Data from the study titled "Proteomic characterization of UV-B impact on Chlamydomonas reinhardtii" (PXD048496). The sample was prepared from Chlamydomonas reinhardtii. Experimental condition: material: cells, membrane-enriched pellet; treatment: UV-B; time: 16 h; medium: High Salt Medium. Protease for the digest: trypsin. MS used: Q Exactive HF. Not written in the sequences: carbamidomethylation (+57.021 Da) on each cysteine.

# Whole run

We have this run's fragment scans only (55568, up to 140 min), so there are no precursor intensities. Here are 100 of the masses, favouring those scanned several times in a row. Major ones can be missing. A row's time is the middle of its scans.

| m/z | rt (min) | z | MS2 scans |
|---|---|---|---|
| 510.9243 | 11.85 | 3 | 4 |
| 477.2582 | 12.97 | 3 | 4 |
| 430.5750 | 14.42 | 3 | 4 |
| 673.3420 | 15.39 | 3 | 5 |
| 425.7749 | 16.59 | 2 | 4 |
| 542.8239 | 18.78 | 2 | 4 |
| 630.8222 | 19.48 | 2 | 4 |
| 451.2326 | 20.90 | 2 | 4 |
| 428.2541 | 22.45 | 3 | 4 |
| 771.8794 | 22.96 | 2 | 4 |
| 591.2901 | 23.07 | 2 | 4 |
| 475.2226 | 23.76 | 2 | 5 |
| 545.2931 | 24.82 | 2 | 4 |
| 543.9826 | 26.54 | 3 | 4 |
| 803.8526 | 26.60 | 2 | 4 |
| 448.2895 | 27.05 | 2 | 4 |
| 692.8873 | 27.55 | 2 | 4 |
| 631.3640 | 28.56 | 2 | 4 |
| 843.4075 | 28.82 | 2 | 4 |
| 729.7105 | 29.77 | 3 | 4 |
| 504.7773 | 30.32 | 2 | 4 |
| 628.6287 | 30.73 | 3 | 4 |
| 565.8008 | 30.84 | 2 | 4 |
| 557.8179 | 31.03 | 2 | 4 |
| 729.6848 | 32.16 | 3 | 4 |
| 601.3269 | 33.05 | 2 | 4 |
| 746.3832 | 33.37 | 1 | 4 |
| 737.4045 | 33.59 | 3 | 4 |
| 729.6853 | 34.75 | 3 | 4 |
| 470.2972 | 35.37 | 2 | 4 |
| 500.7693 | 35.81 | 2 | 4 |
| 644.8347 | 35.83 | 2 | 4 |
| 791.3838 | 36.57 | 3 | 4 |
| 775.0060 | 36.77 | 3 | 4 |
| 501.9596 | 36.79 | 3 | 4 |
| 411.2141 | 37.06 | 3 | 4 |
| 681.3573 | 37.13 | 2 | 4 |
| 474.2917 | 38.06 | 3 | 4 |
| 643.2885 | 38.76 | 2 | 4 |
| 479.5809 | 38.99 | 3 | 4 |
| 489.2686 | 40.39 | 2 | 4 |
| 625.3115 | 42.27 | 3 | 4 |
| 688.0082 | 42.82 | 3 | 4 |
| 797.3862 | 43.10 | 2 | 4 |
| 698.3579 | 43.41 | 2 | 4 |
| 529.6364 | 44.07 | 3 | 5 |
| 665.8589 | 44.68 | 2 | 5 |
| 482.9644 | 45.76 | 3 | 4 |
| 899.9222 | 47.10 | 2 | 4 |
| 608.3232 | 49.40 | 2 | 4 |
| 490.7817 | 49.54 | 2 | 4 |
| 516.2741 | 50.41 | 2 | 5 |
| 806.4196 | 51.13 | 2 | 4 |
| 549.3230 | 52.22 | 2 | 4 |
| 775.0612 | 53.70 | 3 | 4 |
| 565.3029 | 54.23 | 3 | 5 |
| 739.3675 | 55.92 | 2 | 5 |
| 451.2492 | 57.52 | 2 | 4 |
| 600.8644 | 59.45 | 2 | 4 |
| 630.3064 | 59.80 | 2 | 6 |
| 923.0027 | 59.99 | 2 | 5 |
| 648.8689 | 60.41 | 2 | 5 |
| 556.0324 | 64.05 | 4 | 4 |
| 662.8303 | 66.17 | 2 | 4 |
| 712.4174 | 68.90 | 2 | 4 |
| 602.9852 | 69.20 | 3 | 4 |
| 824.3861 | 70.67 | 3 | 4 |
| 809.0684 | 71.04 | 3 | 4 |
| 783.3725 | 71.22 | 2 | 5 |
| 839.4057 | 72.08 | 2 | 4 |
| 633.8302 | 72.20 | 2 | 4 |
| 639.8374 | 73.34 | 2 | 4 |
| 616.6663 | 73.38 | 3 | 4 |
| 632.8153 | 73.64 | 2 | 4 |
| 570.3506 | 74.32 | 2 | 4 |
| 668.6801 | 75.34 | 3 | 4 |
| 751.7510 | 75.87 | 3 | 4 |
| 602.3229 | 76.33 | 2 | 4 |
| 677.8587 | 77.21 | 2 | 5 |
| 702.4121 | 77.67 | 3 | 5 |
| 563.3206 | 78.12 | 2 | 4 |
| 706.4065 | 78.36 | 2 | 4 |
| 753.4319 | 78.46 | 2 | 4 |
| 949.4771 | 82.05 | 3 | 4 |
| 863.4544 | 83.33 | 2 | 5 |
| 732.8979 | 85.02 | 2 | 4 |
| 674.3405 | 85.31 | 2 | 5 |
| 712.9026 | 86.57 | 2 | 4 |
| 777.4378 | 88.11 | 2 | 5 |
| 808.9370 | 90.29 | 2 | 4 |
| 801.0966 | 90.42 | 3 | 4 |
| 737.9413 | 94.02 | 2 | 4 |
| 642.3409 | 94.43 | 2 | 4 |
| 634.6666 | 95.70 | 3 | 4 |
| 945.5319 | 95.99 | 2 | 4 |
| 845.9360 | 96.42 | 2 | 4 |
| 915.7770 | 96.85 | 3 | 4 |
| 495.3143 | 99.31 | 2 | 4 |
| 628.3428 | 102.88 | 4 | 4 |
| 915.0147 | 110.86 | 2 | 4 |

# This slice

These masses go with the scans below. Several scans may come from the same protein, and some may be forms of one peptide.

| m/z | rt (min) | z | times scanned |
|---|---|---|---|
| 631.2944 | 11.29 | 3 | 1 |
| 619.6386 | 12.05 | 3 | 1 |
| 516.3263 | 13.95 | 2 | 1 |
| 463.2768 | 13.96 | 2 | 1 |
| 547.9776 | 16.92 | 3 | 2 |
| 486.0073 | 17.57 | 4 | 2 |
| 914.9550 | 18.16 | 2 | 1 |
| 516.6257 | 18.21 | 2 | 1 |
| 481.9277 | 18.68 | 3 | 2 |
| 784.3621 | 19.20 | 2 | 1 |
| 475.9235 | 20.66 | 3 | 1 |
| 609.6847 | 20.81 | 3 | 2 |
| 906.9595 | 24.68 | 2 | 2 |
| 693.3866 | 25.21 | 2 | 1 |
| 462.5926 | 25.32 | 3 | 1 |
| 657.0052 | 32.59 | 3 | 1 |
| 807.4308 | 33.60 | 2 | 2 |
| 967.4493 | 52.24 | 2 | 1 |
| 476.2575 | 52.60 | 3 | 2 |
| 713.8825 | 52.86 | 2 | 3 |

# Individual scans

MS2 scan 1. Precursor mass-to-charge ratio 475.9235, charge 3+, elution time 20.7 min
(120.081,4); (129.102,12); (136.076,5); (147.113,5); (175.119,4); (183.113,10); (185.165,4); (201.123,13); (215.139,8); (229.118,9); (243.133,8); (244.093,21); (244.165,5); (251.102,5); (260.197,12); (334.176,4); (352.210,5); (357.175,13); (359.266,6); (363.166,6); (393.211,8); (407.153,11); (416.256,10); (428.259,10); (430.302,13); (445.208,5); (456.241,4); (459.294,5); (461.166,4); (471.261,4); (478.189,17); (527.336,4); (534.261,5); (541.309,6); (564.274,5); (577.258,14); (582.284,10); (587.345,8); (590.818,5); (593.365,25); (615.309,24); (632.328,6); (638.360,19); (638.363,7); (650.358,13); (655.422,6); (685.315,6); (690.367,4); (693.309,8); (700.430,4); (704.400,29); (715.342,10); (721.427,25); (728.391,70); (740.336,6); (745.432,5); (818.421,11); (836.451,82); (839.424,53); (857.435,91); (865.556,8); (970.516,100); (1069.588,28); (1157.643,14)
Ion assignments: -
Leading candidate: no confident match

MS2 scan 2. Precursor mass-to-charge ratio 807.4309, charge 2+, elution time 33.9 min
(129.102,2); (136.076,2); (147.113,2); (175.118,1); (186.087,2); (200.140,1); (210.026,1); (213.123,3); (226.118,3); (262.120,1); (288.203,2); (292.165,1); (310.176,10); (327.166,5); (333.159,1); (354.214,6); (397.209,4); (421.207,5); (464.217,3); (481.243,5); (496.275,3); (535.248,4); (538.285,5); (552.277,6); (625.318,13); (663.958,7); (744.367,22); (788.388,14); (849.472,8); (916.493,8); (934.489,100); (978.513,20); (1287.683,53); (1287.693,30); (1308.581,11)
Ion assignments: y_1 +K at 147.11, y_2 +Y at 310.18, y_4 +VE at 538.29, y_8 at 934.49, y_12 at 1287.69, b_2 +[+27.9949]-LA at 213.12, b_3 +N at 327.17, b_5 +PG at 481.24, b_6 +A at 552.28, y_1-H2O at 129.10, y_2-H2O at 292.17, y_3-H2O at 421.21, b_5-NH3 at 464.22, b_6-NH3 at 535.25, int. AN at 186.09, int. AK at 200.14, int. PGA at 226.12, int. PGAK at 354.21, int. PGIE at 397.21, int. PGIEV at 496.28, int. PGIEVE at 625.32, Y immonium at 136.08
Leading candidate: [+27.9949]-LANPGAKPGIEVEYK, probability 90%

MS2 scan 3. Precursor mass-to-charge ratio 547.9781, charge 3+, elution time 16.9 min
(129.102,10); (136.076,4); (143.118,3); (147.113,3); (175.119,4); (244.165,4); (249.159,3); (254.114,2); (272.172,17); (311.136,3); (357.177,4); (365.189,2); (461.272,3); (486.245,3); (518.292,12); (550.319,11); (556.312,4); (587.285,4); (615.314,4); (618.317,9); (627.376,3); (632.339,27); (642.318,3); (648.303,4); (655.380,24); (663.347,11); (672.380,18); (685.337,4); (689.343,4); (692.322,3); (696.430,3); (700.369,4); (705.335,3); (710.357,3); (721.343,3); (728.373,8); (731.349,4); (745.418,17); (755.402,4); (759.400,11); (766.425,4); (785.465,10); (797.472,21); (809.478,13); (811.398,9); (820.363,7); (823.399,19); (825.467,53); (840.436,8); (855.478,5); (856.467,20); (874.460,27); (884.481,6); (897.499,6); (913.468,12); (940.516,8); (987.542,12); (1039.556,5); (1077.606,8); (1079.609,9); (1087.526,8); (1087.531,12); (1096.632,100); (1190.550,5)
Ion assignments: y_1 +K at 147.11, y_4 +GKE at 461.27, y_5 +G at 518.29, y_6 +N at 632.34, y_7 +L at 745.42, y_8 +E at 874.46, y_9 +I at 987.54, b_5 at 556.31, b_6 +V at 655.38, b_8 +IE at 897.50, y_1-H2O at 129.10, y_6-NH3 at 615.31, int. LDQ at 357.18
Leading candidate: AKLDQVIELNGGKEK, probability 99%

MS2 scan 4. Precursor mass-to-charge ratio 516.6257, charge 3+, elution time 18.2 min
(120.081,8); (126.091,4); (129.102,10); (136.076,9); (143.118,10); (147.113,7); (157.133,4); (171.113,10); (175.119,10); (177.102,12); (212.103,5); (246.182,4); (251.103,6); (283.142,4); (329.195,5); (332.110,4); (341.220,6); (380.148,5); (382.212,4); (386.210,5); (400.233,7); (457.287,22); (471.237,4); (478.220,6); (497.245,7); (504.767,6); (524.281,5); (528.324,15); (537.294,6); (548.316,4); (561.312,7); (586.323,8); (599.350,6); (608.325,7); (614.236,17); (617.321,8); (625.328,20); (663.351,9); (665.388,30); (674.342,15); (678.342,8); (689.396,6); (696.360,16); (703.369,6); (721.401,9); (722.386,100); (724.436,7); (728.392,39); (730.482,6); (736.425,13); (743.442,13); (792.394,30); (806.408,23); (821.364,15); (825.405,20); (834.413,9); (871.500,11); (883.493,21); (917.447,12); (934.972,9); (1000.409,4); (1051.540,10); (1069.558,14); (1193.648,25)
Ion assignments: y_1 +K at 147.11, y_7 at 743.44, y_8 +Q at 871.50, y_12 at 1193.65, b_2 +AV at 171.11, y_1-H2O at 129.10, a_2 at 143.12
Leading candidate: AVAIGAGHQAANNLLK, probability 75%
Apparently also in the isolation window: TDDPNAVDYGEFAHAPGRK [z=4] - b_3 at 332.11, y_4 at 457.29, y_5 at 528.32, y_6 at 665.39, y_7 at 736.43, y_8 at 883.49, y_10 at 1069.56

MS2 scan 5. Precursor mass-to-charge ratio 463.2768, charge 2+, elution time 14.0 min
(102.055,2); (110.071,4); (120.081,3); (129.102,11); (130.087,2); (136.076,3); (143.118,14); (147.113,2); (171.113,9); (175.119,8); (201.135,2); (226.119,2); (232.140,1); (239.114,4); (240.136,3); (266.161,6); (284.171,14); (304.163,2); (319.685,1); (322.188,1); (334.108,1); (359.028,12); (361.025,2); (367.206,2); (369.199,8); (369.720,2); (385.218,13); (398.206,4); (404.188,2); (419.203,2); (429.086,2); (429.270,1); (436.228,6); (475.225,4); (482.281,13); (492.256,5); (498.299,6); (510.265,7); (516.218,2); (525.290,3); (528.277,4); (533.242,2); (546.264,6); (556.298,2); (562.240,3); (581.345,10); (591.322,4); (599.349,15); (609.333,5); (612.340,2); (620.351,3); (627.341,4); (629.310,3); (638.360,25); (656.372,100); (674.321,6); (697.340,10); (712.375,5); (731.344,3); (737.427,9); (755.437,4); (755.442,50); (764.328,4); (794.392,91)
Ion assignments: y_1 +K at 147.11, y_2 +H at 284.17, y_3 +T at 385.22, y_4 +L at 498.30, y_5 +T at 599.35, y_6 +G at 656.37, y_7 +V at 755.44, b_2 +GL at 171.11, y_1-H2O at 129.10, y_1-NH3 at 130.09, y_2-H2O at 266.16, y_3-H2O at 367.21, y_5-H2O at 581.35, y_6-H2O at 638.36, y_6-H2O²⁺ at 319.69, y_7-H2O at 737.43, a_2 at 143.12, int. TH at 239.11, H immonium at 110.07
Leading candidate: GLVGTLTHK, probability 99%

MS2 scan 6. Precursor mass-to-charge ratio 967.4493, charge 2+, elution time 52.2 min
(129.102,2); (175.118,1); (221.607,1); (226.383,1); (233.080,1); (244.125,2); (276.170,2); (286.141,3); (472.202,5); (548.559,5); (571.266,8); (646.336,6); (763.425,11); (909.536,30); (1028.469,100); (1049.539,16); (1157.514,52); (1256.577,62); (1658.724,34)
Ion assignments: y_1 +R at 175.12, y_8 at 1028.47, y_9 +E at 1157.51, y_10 +V at 1256.58, y_13 +SWE at 1658.72, b_2 +KF at 276.17
Leading candidate: KFSWEVEPSYCFQAR, probability 90%

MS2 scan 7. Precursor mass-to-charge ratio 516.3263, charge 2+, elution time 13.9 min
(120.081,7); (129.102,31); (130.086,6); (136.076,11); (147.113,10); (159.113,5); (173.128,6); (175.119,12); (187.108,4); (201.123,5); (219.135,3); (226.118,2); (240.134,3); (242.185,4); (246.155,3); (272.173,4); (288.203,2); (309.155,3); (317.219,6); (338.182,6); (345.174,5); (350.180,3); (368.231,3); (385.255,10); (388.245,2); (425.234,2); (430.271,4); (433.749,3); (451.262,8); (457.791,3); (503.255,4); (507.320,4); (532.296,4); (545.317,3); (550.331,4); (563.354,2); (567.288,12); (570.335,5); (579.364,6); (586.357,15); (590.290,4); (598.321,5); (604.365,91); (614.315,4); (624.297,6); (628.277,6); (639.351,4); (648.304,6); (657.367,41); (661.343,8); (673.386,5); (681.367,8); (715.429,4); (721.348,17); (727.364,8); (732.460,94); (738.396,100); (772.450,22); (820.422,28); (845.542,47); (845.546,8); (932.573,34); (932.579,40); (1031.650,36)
Ion assignments: y_1 +K at 147.11, y_3 +GI at 317.22, y_6 +STV at 604.37, y_7 +K at 732.46, y_8 +L at 845.55, y_9 +S at 932.58, b_2 +VS at 187.11, b_7 at 715.43, b_8 +G at 772.45, y_1-H2O at 129.10, y_1-NH3 at 130.09, y_2-H2O at 242.19, y_6-H2O at 586.36, y_9-H2O²⁺ at 457.79, a_2 at 159.11, precursor-H2O²⁺ at 507.32, precursor at 1031.65, int. STVG at 345.17
Leading candidate: VSLKSTVGIK, probability 99%

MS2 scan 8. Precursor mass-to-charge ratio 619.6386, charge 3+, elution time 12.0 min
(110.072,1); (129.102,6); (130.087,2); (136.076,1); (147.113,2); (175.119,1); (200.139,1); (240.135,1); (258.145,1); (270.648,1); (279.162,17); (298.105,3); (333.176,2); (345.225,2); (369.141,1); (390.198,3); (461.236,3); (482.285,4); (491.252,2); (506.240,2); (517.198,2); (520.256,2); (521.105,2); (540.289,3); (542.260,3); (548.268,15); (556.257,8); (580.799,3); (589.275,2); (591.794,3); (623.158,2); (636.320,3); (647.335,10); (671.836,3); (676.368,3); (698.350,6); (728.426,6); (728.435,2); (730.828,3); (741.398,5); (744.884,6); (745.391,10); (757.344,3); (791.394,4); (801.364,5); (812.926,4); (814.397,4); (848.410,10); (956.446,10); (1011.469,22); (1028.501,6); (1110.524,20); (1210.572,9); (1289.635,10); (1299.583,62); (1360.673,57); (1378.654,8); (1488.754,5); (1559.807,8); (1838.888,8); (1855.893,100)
Ion assignments: y_1 +K at 147.11, y_3 +GE at 333.18, y_4 +G at 390.20, y_5 +A at 461.24, y_6 +S at 548.27, y_7 +V at 647.34, y_11²⁺ at 580.80, y_12 +E at 1289.64, y_13 +A at 1360.67, y_14 +K at 1488.75, y_14²⁺ at 744.88, y_15 +A at 1559.81, b_3 +[-17.0265]-QGE at 298.11, b_4 +A at 369.14, b_10²⁺ at 556.26, b_11 +V at 1210.57, y_1-H2O at 129.10, y_1-NH3 at 130.09, y_2-H2O at 258.15, y_12-H2O²⁺ at 636.32, y_13-H2O²⁺ at 671.84, b_13-H2O at 1378.65, y_14²⁺ 13C at 745.39
Leading candidate: [-17.0265]-QGEAKAEREEVVSAGGEK, probability 99%

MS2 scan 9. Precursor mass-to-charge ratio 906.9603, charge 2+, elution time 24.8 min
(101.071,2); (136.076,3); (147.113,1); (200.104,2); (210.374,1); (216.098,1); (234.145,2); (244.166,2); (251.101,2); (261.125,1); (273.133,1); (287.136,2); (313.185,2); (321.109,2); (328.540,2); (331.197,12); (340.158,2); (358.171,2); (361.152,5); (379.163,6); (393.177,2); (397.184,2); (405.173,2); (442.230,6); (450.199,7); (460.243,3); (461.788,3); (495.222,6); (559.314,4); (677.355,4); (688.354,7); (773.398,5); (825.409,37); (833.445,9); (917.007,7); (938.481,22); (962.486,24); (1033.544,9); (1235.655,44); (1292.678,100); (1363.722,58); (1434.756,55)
Ion assignments: y_1 +K at 147.11, y_2 +S at 234.15, y_3 +P at 331.20, y_4 +E at 460.24, y_5 +V at 559.31, y_6 +E at 688.35, y_7 +H at 825.41, y_8 +I at 938.48, y_11 +PSL at 1235.66, y_12 +G at 1292.68, y_13 +A at 1363.72, y_14 +A at 1434.76, b_2 +YS at 251.10, b_3 +Q at 379.16, b_4 +A at 450.20, b_13²⁺ at 677.36, y_3-H2O at 313.19, y_4-H2O at 442.23, y_15-NH3²⁺ at 773.40, b_3-H2O at 361.15, int. QA at 200.10, int. SQ at 216.10, int. SQA at 287.14, int. SQAA at 358.17, int. HEVE at 495.22, Q immonium at 101.07, Y immonium at 136.08
Leading candidate: YSQAAGPSLIHEVEPSK, probability 99%

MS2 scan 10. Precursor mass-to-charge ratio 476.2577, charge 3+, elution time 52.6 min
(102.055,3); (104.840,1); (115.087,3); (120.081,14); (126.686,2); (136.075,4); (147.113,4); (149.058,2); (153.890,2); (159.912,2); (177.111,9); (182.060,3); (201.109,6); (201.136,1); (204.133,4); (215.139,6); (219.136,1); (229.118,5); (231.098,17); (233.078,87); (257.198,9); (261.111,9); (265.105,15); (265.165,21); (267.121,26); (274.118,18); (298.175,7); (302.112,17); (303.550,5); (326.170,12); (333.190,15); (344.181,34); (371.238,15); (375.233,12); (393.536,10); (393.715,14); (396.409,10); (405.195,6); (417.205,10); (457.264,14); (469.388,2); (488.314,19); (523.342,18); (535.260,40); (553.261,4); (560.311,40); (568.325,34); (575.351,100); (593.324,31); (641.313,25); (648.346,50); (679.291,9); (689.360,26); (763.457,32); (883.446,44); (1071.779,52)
Ion assignments: y_1 +K at 147.11, y_2 +W at 333.19, y_4 +VQ at 560.31, y_5 +E at 689.36, y_6²⁺ +P at 393.72, b_2 +TE at 231.10, b_3 +L at 344.18, b_4 +L at 457.26, b_3-H2O at 326.17, E immonium at 102.06
Leading candidate: TELLPSPEVQWK, probability 99%

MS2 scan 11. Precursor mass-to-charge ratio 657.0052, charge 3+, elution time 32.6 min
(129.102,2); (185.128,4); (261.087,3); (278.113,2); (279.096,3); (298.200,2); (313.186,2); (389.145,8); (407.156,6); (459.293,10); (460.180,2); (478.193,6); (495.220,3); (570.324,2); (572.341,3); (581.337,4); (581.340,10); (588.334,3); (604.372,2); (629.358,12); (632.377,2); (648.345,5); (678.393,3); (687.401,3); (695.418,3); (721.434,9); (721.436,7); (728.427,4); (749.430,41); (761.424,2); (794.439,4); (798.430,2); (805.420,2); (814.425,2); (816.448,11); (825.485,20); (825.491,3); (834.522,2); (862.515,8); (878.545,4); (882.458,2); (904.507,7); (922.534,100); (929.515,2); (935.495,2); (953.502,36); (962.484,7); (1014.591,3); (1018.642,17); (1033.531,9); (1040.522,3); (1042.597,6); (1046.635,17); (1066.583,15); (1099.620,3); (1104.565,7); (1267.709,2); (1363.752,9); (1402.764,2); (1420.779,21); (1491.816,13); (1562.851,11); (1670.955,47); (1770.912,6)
Ion assignments: y_4 at 459.29, y_5 +E at 588.33, y_6 +V at 687.40, y_7 +E at 816.45, y_8 +H at 953.50, y_9 +I at 1066.58, y_12 +PSL at 1363.75, y_13 +G at 1420.78, y_14 +A at 1491.82, y_15 +A at 1562.85, b_2 +[+27.9949]-YS at 279.10, b_3 +Q at 407.16, b_4 +A at 478.19, y_1-H2O at 129.10, y_5-H2O at 570.32, y_7-H2O at 798.43, y_8-H2O at 935.50, y_10-H2O²⁺ at 581.34, y_13-H2O at 1402.76, b_2-H2O at 261.09, b_3-H2O at 389.15, b_4-H2O at 460.18, int. PSK at 313.19, int. HEVE at 495.22
Leading candidate: [+27.9949]-YSQAAGPSLIHEVEPSKK, probability 80%

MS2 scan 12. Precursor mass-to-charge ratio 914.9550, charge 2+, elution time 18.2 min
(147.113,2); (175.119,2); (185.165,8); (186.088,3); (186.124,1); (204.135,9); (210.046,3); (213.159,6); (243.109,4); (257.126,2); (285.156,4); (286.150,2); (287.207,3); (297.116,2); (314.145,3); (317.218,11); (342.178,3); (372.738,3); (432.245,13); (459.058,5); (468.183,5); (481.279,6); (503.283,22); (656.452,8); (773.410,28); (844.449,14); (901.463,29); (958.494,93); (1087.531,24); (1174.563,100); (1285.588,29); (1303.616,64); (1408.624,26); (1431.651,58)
Ion assignments: y_1 +K at 147.11, y_2 +G at 204.14, y_3 +I at 317.22, y_4 +D at 432.25, y_5 +A at 503.28, y_8 +GNV at 773.41, y_9 +A at 844.45, y_10 +G at 901.46, y_11 +G at 958.49, y_12 +E at 1087.53, y_13 +S at 1174.56, y_14 +E at 1303.62, y_16 +GA at 1431.65, b_2 +LV at 213.16, y_2-H2O at 186.12, y_14-H2O at 1285.59, a_2 at 185.17, int. GQ at 186.09, int. GQG at 243.11, int. QGA at 257.13, int. VGQ at 285.16, int. GQGA at 314.15, int. VGQG at 342.18
Leading candidate: LVGQGAESEGGAGNVADIGK, probability 99%

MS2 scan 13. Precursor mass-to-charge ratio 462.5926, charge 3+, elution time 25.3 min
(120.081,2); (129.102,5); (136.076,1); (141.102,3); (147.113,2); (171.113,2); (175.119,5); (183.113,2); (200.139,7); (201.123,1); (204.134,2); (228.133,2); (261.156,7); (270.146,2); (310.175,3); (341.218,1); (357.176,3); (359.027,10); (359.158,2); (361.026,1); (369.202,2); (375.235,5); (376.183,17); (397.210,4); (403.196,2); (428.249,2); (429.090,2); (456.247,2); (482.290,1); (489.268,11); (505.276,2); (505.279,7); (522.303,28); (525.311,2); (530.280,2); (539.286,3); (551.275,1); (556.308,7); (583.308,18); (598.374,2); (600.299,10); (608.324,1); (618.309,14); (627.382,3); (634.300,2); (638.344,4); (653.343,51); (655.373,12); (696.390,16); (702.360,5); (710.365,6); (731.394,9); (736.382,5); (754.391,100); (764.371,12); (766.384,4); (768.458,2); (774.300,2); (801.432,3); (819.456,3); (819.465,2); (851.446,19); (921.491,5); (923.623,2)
Compared with scan 3, this peptide measures about 256.16 Da lighter. Shared peaks include that scan's b_5, b_6 and y_1. Shifted by that mass: scan 3's y_6 to 376.18 (y_4 here), y_7 to 489.27 (y_5 here), y_8 to 618.31 (y_6 here), y_9 to 731.39 (y_7 here).
Ion assignments: y_1 +K at 147.11, y_2 +G at 204.13, y_3 +G at 261.16, y_4 +N[+0.9840] at 376.18, y_5 +L at 489.27, y_6 +E at 618.31, y_7 +I at 731.39, b_2 +AK at 200.14, b_4 +LD at 428.25, b_5 +Q at 556.31, b_6 +V at 655.37, b_7 +I at 768.46, y_1-H2O at 129.10, y_4-NH3 at 359.16, y_6-H2O at 600.30, b_2-NH3 at 183.11, b_5-NH3 at 539.29, b_5-NH3²⁺ at 270.15, b_11-NH3²⁺ at 583.31, a_6 at 627.38, int. QVI at 341.22, int. LDQ at 357.18, int. LDQV at 456.25
Leading candidate: AKLDQVIELN[+0.9840]GGK, probability 99%

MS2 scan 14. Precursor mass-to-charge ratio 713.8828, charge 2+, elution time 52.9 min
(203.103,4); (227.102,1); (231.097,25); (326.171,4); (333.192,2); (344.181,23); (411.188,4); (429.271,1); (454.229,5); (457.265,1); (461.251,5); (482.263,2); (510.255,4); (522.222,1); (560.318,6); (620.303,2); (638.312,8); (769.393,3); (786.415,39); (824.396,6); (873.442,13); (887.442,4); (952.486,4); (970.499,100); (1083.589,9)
Same neutral mass as scan 10, at another charge and at about the same time. Recurring here: that scan's b_2, b_3, b_4, y_2 and y_4.
Ion assignments: y_2 +WK at 333.19, y_3 +Q at 461.25, y_4 +V at 560.32, y_6 +PE at 786.42, y_7 +S at 873.44, y_8 +P at 970.50, y_9 +L at 1083.59, b_2 +TE at 231.10, b_3 +L at 344.18, b_4 +L at 457.27, y_6-NH3 at 769.39, y_8-H2O at 952.49, b_3-H2O at 326.17, a_2 at 203.10, a_4 at 429.27, int. PE at 227.10, int. PSPE at 411.19, int. PEVQ at 454.23, int. PSPEV at 510.26, int. PSPEVQ at 638.31
Leading candidate: TELLPSPEVQWK, probability 99%

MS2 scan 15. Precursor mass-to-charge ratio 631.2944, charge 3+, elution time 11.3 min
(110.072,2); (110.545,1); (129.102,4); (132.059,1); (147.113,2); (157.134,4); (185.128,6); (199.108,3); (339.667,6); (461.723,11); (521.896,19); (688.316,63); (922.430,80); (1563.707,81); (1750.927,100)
Ion assignments: y_6 at 688.32, y_8 +PH at 922.43, y_8²⁺ at 461.72, y_14 at 1563.71, b_2 +LA at 185.13, a_2 at 157.13, H immonium at 110.07
Leading candidate: LAGSPEGETQPHPNAACR, probability 60%

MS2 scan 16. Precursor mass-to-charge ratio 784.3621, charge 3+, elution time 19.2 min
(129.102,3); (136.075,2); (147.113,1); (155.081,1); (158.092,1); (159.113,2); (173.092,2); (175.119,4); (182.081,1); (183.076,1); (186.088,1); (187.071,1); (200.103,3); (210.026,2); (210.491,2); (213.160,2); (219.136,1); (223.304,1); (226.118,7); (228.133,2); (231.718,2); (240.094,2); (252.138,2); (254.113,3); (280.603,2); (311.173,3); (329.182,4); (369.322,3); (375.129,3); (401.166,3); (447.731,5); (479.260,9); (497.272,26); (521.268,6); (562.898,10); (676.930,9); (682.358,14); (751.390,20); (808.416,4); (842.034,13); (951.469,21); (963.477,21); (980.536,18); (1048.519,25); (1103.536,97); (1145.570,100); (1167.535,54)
Ion assignments: -
Leading candidate: unidentified

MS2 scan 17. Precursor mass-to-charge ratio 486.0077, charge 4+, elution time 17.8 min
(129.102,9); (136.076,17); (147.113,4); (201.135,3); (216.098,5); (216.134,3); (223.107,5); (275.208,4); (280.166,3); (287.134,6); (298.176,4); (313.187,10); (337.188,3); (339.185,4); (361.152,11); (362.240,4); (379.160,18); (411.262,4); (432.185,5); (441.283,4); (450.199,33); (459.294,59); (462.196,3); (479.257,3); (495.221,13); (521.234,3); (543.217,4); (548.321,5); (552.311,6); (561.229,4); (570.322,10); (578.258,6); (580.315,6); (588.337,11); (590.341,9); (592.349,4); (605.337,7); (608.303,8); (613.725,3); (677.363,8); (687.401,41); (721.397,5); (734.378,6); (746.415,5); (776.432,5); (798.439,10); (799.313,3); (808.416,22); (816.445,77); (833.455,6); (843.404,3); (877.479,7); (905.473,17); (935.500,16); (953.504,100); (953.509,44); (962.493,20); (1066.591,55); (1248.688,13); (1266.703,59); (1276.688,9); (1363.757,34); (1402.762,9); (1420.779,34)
Against scan 9, this peptide measures about 128.10 Da heavier. Shared peaks include that scan's b_3, b_4 and y_1. Moved by the same mass: that scan's y_2 to 362.24 (y_3 here), y_3 to 459.29 (y_4 here), y_4 to 588.34 (y_5 here), y_5 to 687.40 (y_6 here), y_6 to 816.45 (y_7 here).
Ion assignments: y_1 +K at 147.11, y_2 +K at 275.21, y_3 +S at 362.24, y_4 +P at 459.29, y_5 +E at 588.34, y_6 +V at 687.40, y_7 +E at 816.45, y_8 +H at 953.50, y_9 +I at 1066.59, y_10²⁺ +L at 590.34, y_11 +S at 1266.70, y_12 +P at 1363.76, y_13 +G at 1420.78, y_14²⁺ +A at 746.42, b_3 +YSQ at 379.16, b_4 +A at 450.20, b_5 +A at 521.23, b_6 +G at 578.26, y_1-H2O at 129.10, y_4-H2O at 441.28, y_5-H2O at 570.32, y_7-H2O at 798.44, y_8-H2O at 935.50, y_11-H2O at 1248.69, y_13-H2O at 1402.76, b_3-H2O at 361.15, b_4-H2O at 432.19, b_6-NH3 at 561.23, a_2 at 223.11, int. SQ at 216.10, int. SK at 216.13, int. PSL-H2O at 280.17, int. SQA at 287.13, int. PSL at 298.18, int. PSK at 313.19, int. PSLI at 411.26, int. IHEV at 479.26, int. HEVE at 495.22, int. PSLIH at 548.32, int. PSLIHE at 677.36, Y immonium at 136.08
Leading candidate: YSQAAGPSLIHEVEPSKK, probability 99%

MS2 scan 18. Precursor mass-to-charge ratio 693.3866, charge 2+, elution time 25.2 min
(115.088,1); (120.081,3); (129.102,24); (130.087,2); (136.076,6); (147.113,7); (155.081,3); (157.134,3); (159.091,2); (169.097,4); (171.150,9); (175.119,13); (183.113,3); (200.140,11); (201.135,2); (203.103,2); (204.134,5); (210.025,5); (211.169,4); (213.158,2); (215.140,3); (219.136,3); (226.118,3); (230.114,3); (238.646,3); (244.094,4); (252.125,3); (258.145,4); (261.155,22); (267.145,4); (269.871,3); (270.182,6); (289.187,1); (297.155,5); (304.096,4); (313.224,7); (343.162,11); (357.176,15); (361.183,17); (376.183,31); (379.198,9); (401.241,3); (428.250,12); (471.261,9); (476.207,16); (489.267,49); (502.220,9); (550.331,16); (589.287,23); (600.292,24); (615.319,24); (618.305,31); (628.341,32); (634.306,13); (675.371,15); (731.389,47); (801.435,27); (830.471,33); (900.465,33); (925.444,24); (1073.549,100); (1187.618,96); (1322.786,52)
The same neutral mass as scan 13, in a different charge state and at about the same time. The peaks in common include scan 13's b_4, y_1, y_2, y_3, y_4, y_5, y_6 and y_7.
Ion assignments: y_1 +K at 147.11, y_2 +G at 204.13, y_3 +G at 261.16, y_4 +N[+0.9840] at 376.18, y_5 +L at 489.27, y_6 +E at 618.31, y_7 +I at 731.39, y_8 +V at 830.47, y_10 +DQ at 1073.55, b_2 +AK at 200.14, b_3 +L at 313.22, b_4 +D at 428.25, y_1-H2O at 129.10, y_1-NH3 at 130.09, y_6-H2O at 600.29, b_2-NH3 at 183.11, int. DQV at 343.16, int. LDQ at 357.18
Leading candidate: AKLDQVIELN[+0.9840]GGK, probability 99%

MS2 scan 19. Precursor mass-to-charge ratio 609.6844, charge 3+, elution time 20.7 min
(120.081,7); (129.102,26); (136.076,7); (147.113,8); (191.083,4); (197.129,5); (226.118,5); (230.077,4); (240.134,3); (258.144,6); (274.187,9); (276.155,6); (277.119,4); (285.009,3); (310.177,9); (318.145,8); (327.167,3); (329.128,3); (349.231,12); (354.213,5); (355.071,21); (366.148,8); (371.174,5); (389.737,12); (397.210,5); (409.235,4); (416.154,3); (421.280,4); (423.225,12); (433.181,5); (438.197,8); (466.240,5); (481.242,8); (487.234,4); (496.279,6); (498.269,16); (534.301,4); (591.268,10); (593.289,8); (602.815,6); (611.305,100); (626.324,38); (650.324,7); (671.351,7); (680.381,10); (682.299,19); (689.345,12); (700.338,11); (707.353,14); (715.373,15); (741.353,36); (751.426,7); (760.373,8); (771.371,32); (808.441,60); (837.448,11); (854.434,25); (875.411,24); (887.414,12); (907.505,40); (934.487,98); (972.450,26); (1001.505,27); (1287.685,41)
Relative to scan 2, this peptide measures about 213.18 Da heavier. The peaks in common include that scan's y_1, y_2, y_8 and y_12.
Ion assignments: y_1 +K at 147.11, y_2 +Y at 310.18, y_7 at 837.45, y_8 +P at 934.49, y_12 at 1287.69, y_1-H2O at 129.10, Y immonium at 136.08
Leading candidate: LKLANPGAKPGIEVEYK, probability 90%

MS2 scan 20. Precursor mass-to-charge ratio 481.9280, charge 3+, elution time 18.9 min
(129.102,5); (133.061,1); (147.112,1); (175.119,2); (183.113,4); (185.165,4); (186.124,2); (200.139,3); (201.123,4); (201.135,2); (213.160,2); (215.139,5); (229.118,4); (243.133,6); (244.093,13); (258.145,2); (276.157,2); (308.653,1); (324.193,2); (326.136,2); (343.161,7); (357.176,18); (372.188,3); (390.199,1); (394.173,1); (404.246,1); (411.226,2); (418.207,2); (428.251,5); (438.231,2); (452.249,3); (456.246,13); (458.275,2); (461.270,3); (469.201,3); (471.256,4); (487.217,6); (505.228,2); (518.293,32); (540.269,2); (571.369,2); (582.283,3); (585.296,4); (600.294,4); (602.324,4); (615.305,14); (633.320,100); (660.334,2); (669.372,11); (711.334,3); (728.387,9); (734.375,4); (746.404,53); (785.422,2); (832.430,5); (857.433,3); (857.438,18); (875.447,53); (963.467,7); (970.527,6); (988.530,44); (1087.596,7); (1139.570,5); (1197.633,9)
Against scan 3, the neutral mass is about 198.15 Da lighter. The peaks in common include that scan's y_1, y_4 and y_5.
Ion assignments: y_1 +K at 147.11, y_2 +E at 276.16, y_3 +K at 404.25, y_4 +G at 461.27, y_5 +G at 518.29, y_6 +N[+0.9840] at 633.32, y_7 +L at 746.40, y_8 +E at 875.45, y_8²⁺ at 438.23, y_9 +I at 988.53, y_10 +V at 1087.60, b_2 +LD at 229.12, b_3 +Q at 357.18, b_4 +V at 456.25, y_1-H2O at 129.10, y_2-H2O at 258.15, y_6-H2O at 615.31, y_6-NH3²⁺ at 308.65, y_7-H2O at 728.39, y_8-H2O at 857.44, y_9-H2O at 970.53, y_11-H2O at 1197.63, a_2 at 201.12, a_4 at 428.25, int. VI-CO at 185.17, int. GK at 186.12, int. VI at 213.16, int. IE-CO at 215.14, int. IE at 243.13, int. DQ at 244.09, int. DQV at 343.16, int. GGKE at 372.19
Leading candidate: LDQVIELN[+0.9840]GGKEK, probability 99%

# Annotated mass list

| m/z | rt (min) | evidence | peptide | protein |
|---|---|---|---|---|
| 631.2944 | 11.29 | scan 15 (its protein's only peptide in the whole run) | LAGSPEGETQPHPNAACR (uncertain) | CMP/dCMP-type deaminase domain-containing protein (A0A2K3CQT4), if the peptide is right (rests on one peptide) |
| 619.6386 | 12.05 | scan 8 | [-17.0265]-QGEAKAEREEVVSAGGEK | Armadillo-like repeats domain-containing protein (A0A2K3DCP5) |
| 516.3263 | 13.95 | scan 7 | VSLKSTVGIK | Uncharacterized protein (A0A2K3E4T1) |
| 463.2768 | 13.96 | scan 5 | GLVGTLTHK | Uncharacterized protein (A0A2K3E4T1) |
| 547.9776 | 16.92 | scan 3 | AKLDQVIELNGGKEK | Uncharacterized protein (A0A2K3E4T1) |
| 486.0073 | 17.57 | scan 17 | YSQAAGPSLIHEVEPSKK | Uncharacterized protein (A0A2K3E4T1) |
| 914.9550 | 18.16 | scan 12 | LVGQGAESEGGAGNVADIGK | Armadillo-like repeats domain-containing protein (A0A2K3DCP5) |
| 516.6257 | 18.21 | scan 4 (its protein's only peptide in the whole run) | AVAIGAGHQAANNLLK (uncertain) | Proteasome subunit alpha type (A8ID63), if the peptide is right (rests on one peptide) |
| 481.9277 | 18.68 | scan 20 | LDQVIELN[+0.9840]GGKEK | Uncharacterized protein (A0A2K3E4T1) |
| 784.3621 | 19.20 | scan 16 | unlabelled | - |
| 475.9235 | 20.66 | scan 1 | unlabelled | - |
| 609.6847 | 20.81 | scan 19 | LKLANPGAKPGIEVEYK | Uncharacterized protein (A0A2K3E4T1) |
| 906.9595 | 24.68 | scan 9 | YSQAAGPSLIHEVEPSK | Uncharacterized protein (A0A2K3E4T1) |
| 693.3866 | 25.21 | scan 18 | AKLDQVIELN[+0.9840]GGK | Uncharacterized protein (A0A2K3E4T1) |
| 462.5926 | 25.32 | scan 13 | AKLDQVIELN[+0.9840]GGK | Uncharacterized protein (A0A2K3E4T1) |
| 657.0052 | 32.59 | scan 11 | [+27.9949]-YSQAAGPSLIHEVEPSKK (uncertain) | Uncharacterized protein (A0A2K3E4T1), if the peptide is right |
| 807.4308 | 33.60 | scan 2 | [+27.9949]-LANPGAKPGIEVEYK | Uncharacterized protein (A0A2K3E4T1) |
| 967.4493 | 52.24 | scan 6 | KFSWEVEPSYCFQAR | Uncharacterized protein (A0A2K3E4T1) |
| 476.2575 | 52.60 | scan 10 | TELLPSPEVQWK | Uncharacterized protein (A0A2K3E4T1) |
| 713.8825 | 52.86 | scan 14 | TELLPSPEVQWK | Uncharacterized protein (A0A2K3E4T1) |

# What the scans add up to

- Scans 2, 3, 5, 6, 7, 9, 10, 13, 14, 17, 18, 19 and 20: 11 peptides of Uncharacterized protein (CHLRE_01g002500v5, A0A2K3E4T1). These scans cover residues 33-49, 86-97, 105-119, 121-135, 148-156 and 169-196 of its 243 residues. Scan 11 may belong here too.
- Scans 8 and 12: 2 peptides of Armadillo-like repeats domain-containing protein (CHLRE_09g402950v5, A0A2K3DCP5). These scans cover residues 99-116 and 361-380 of its 445 residues.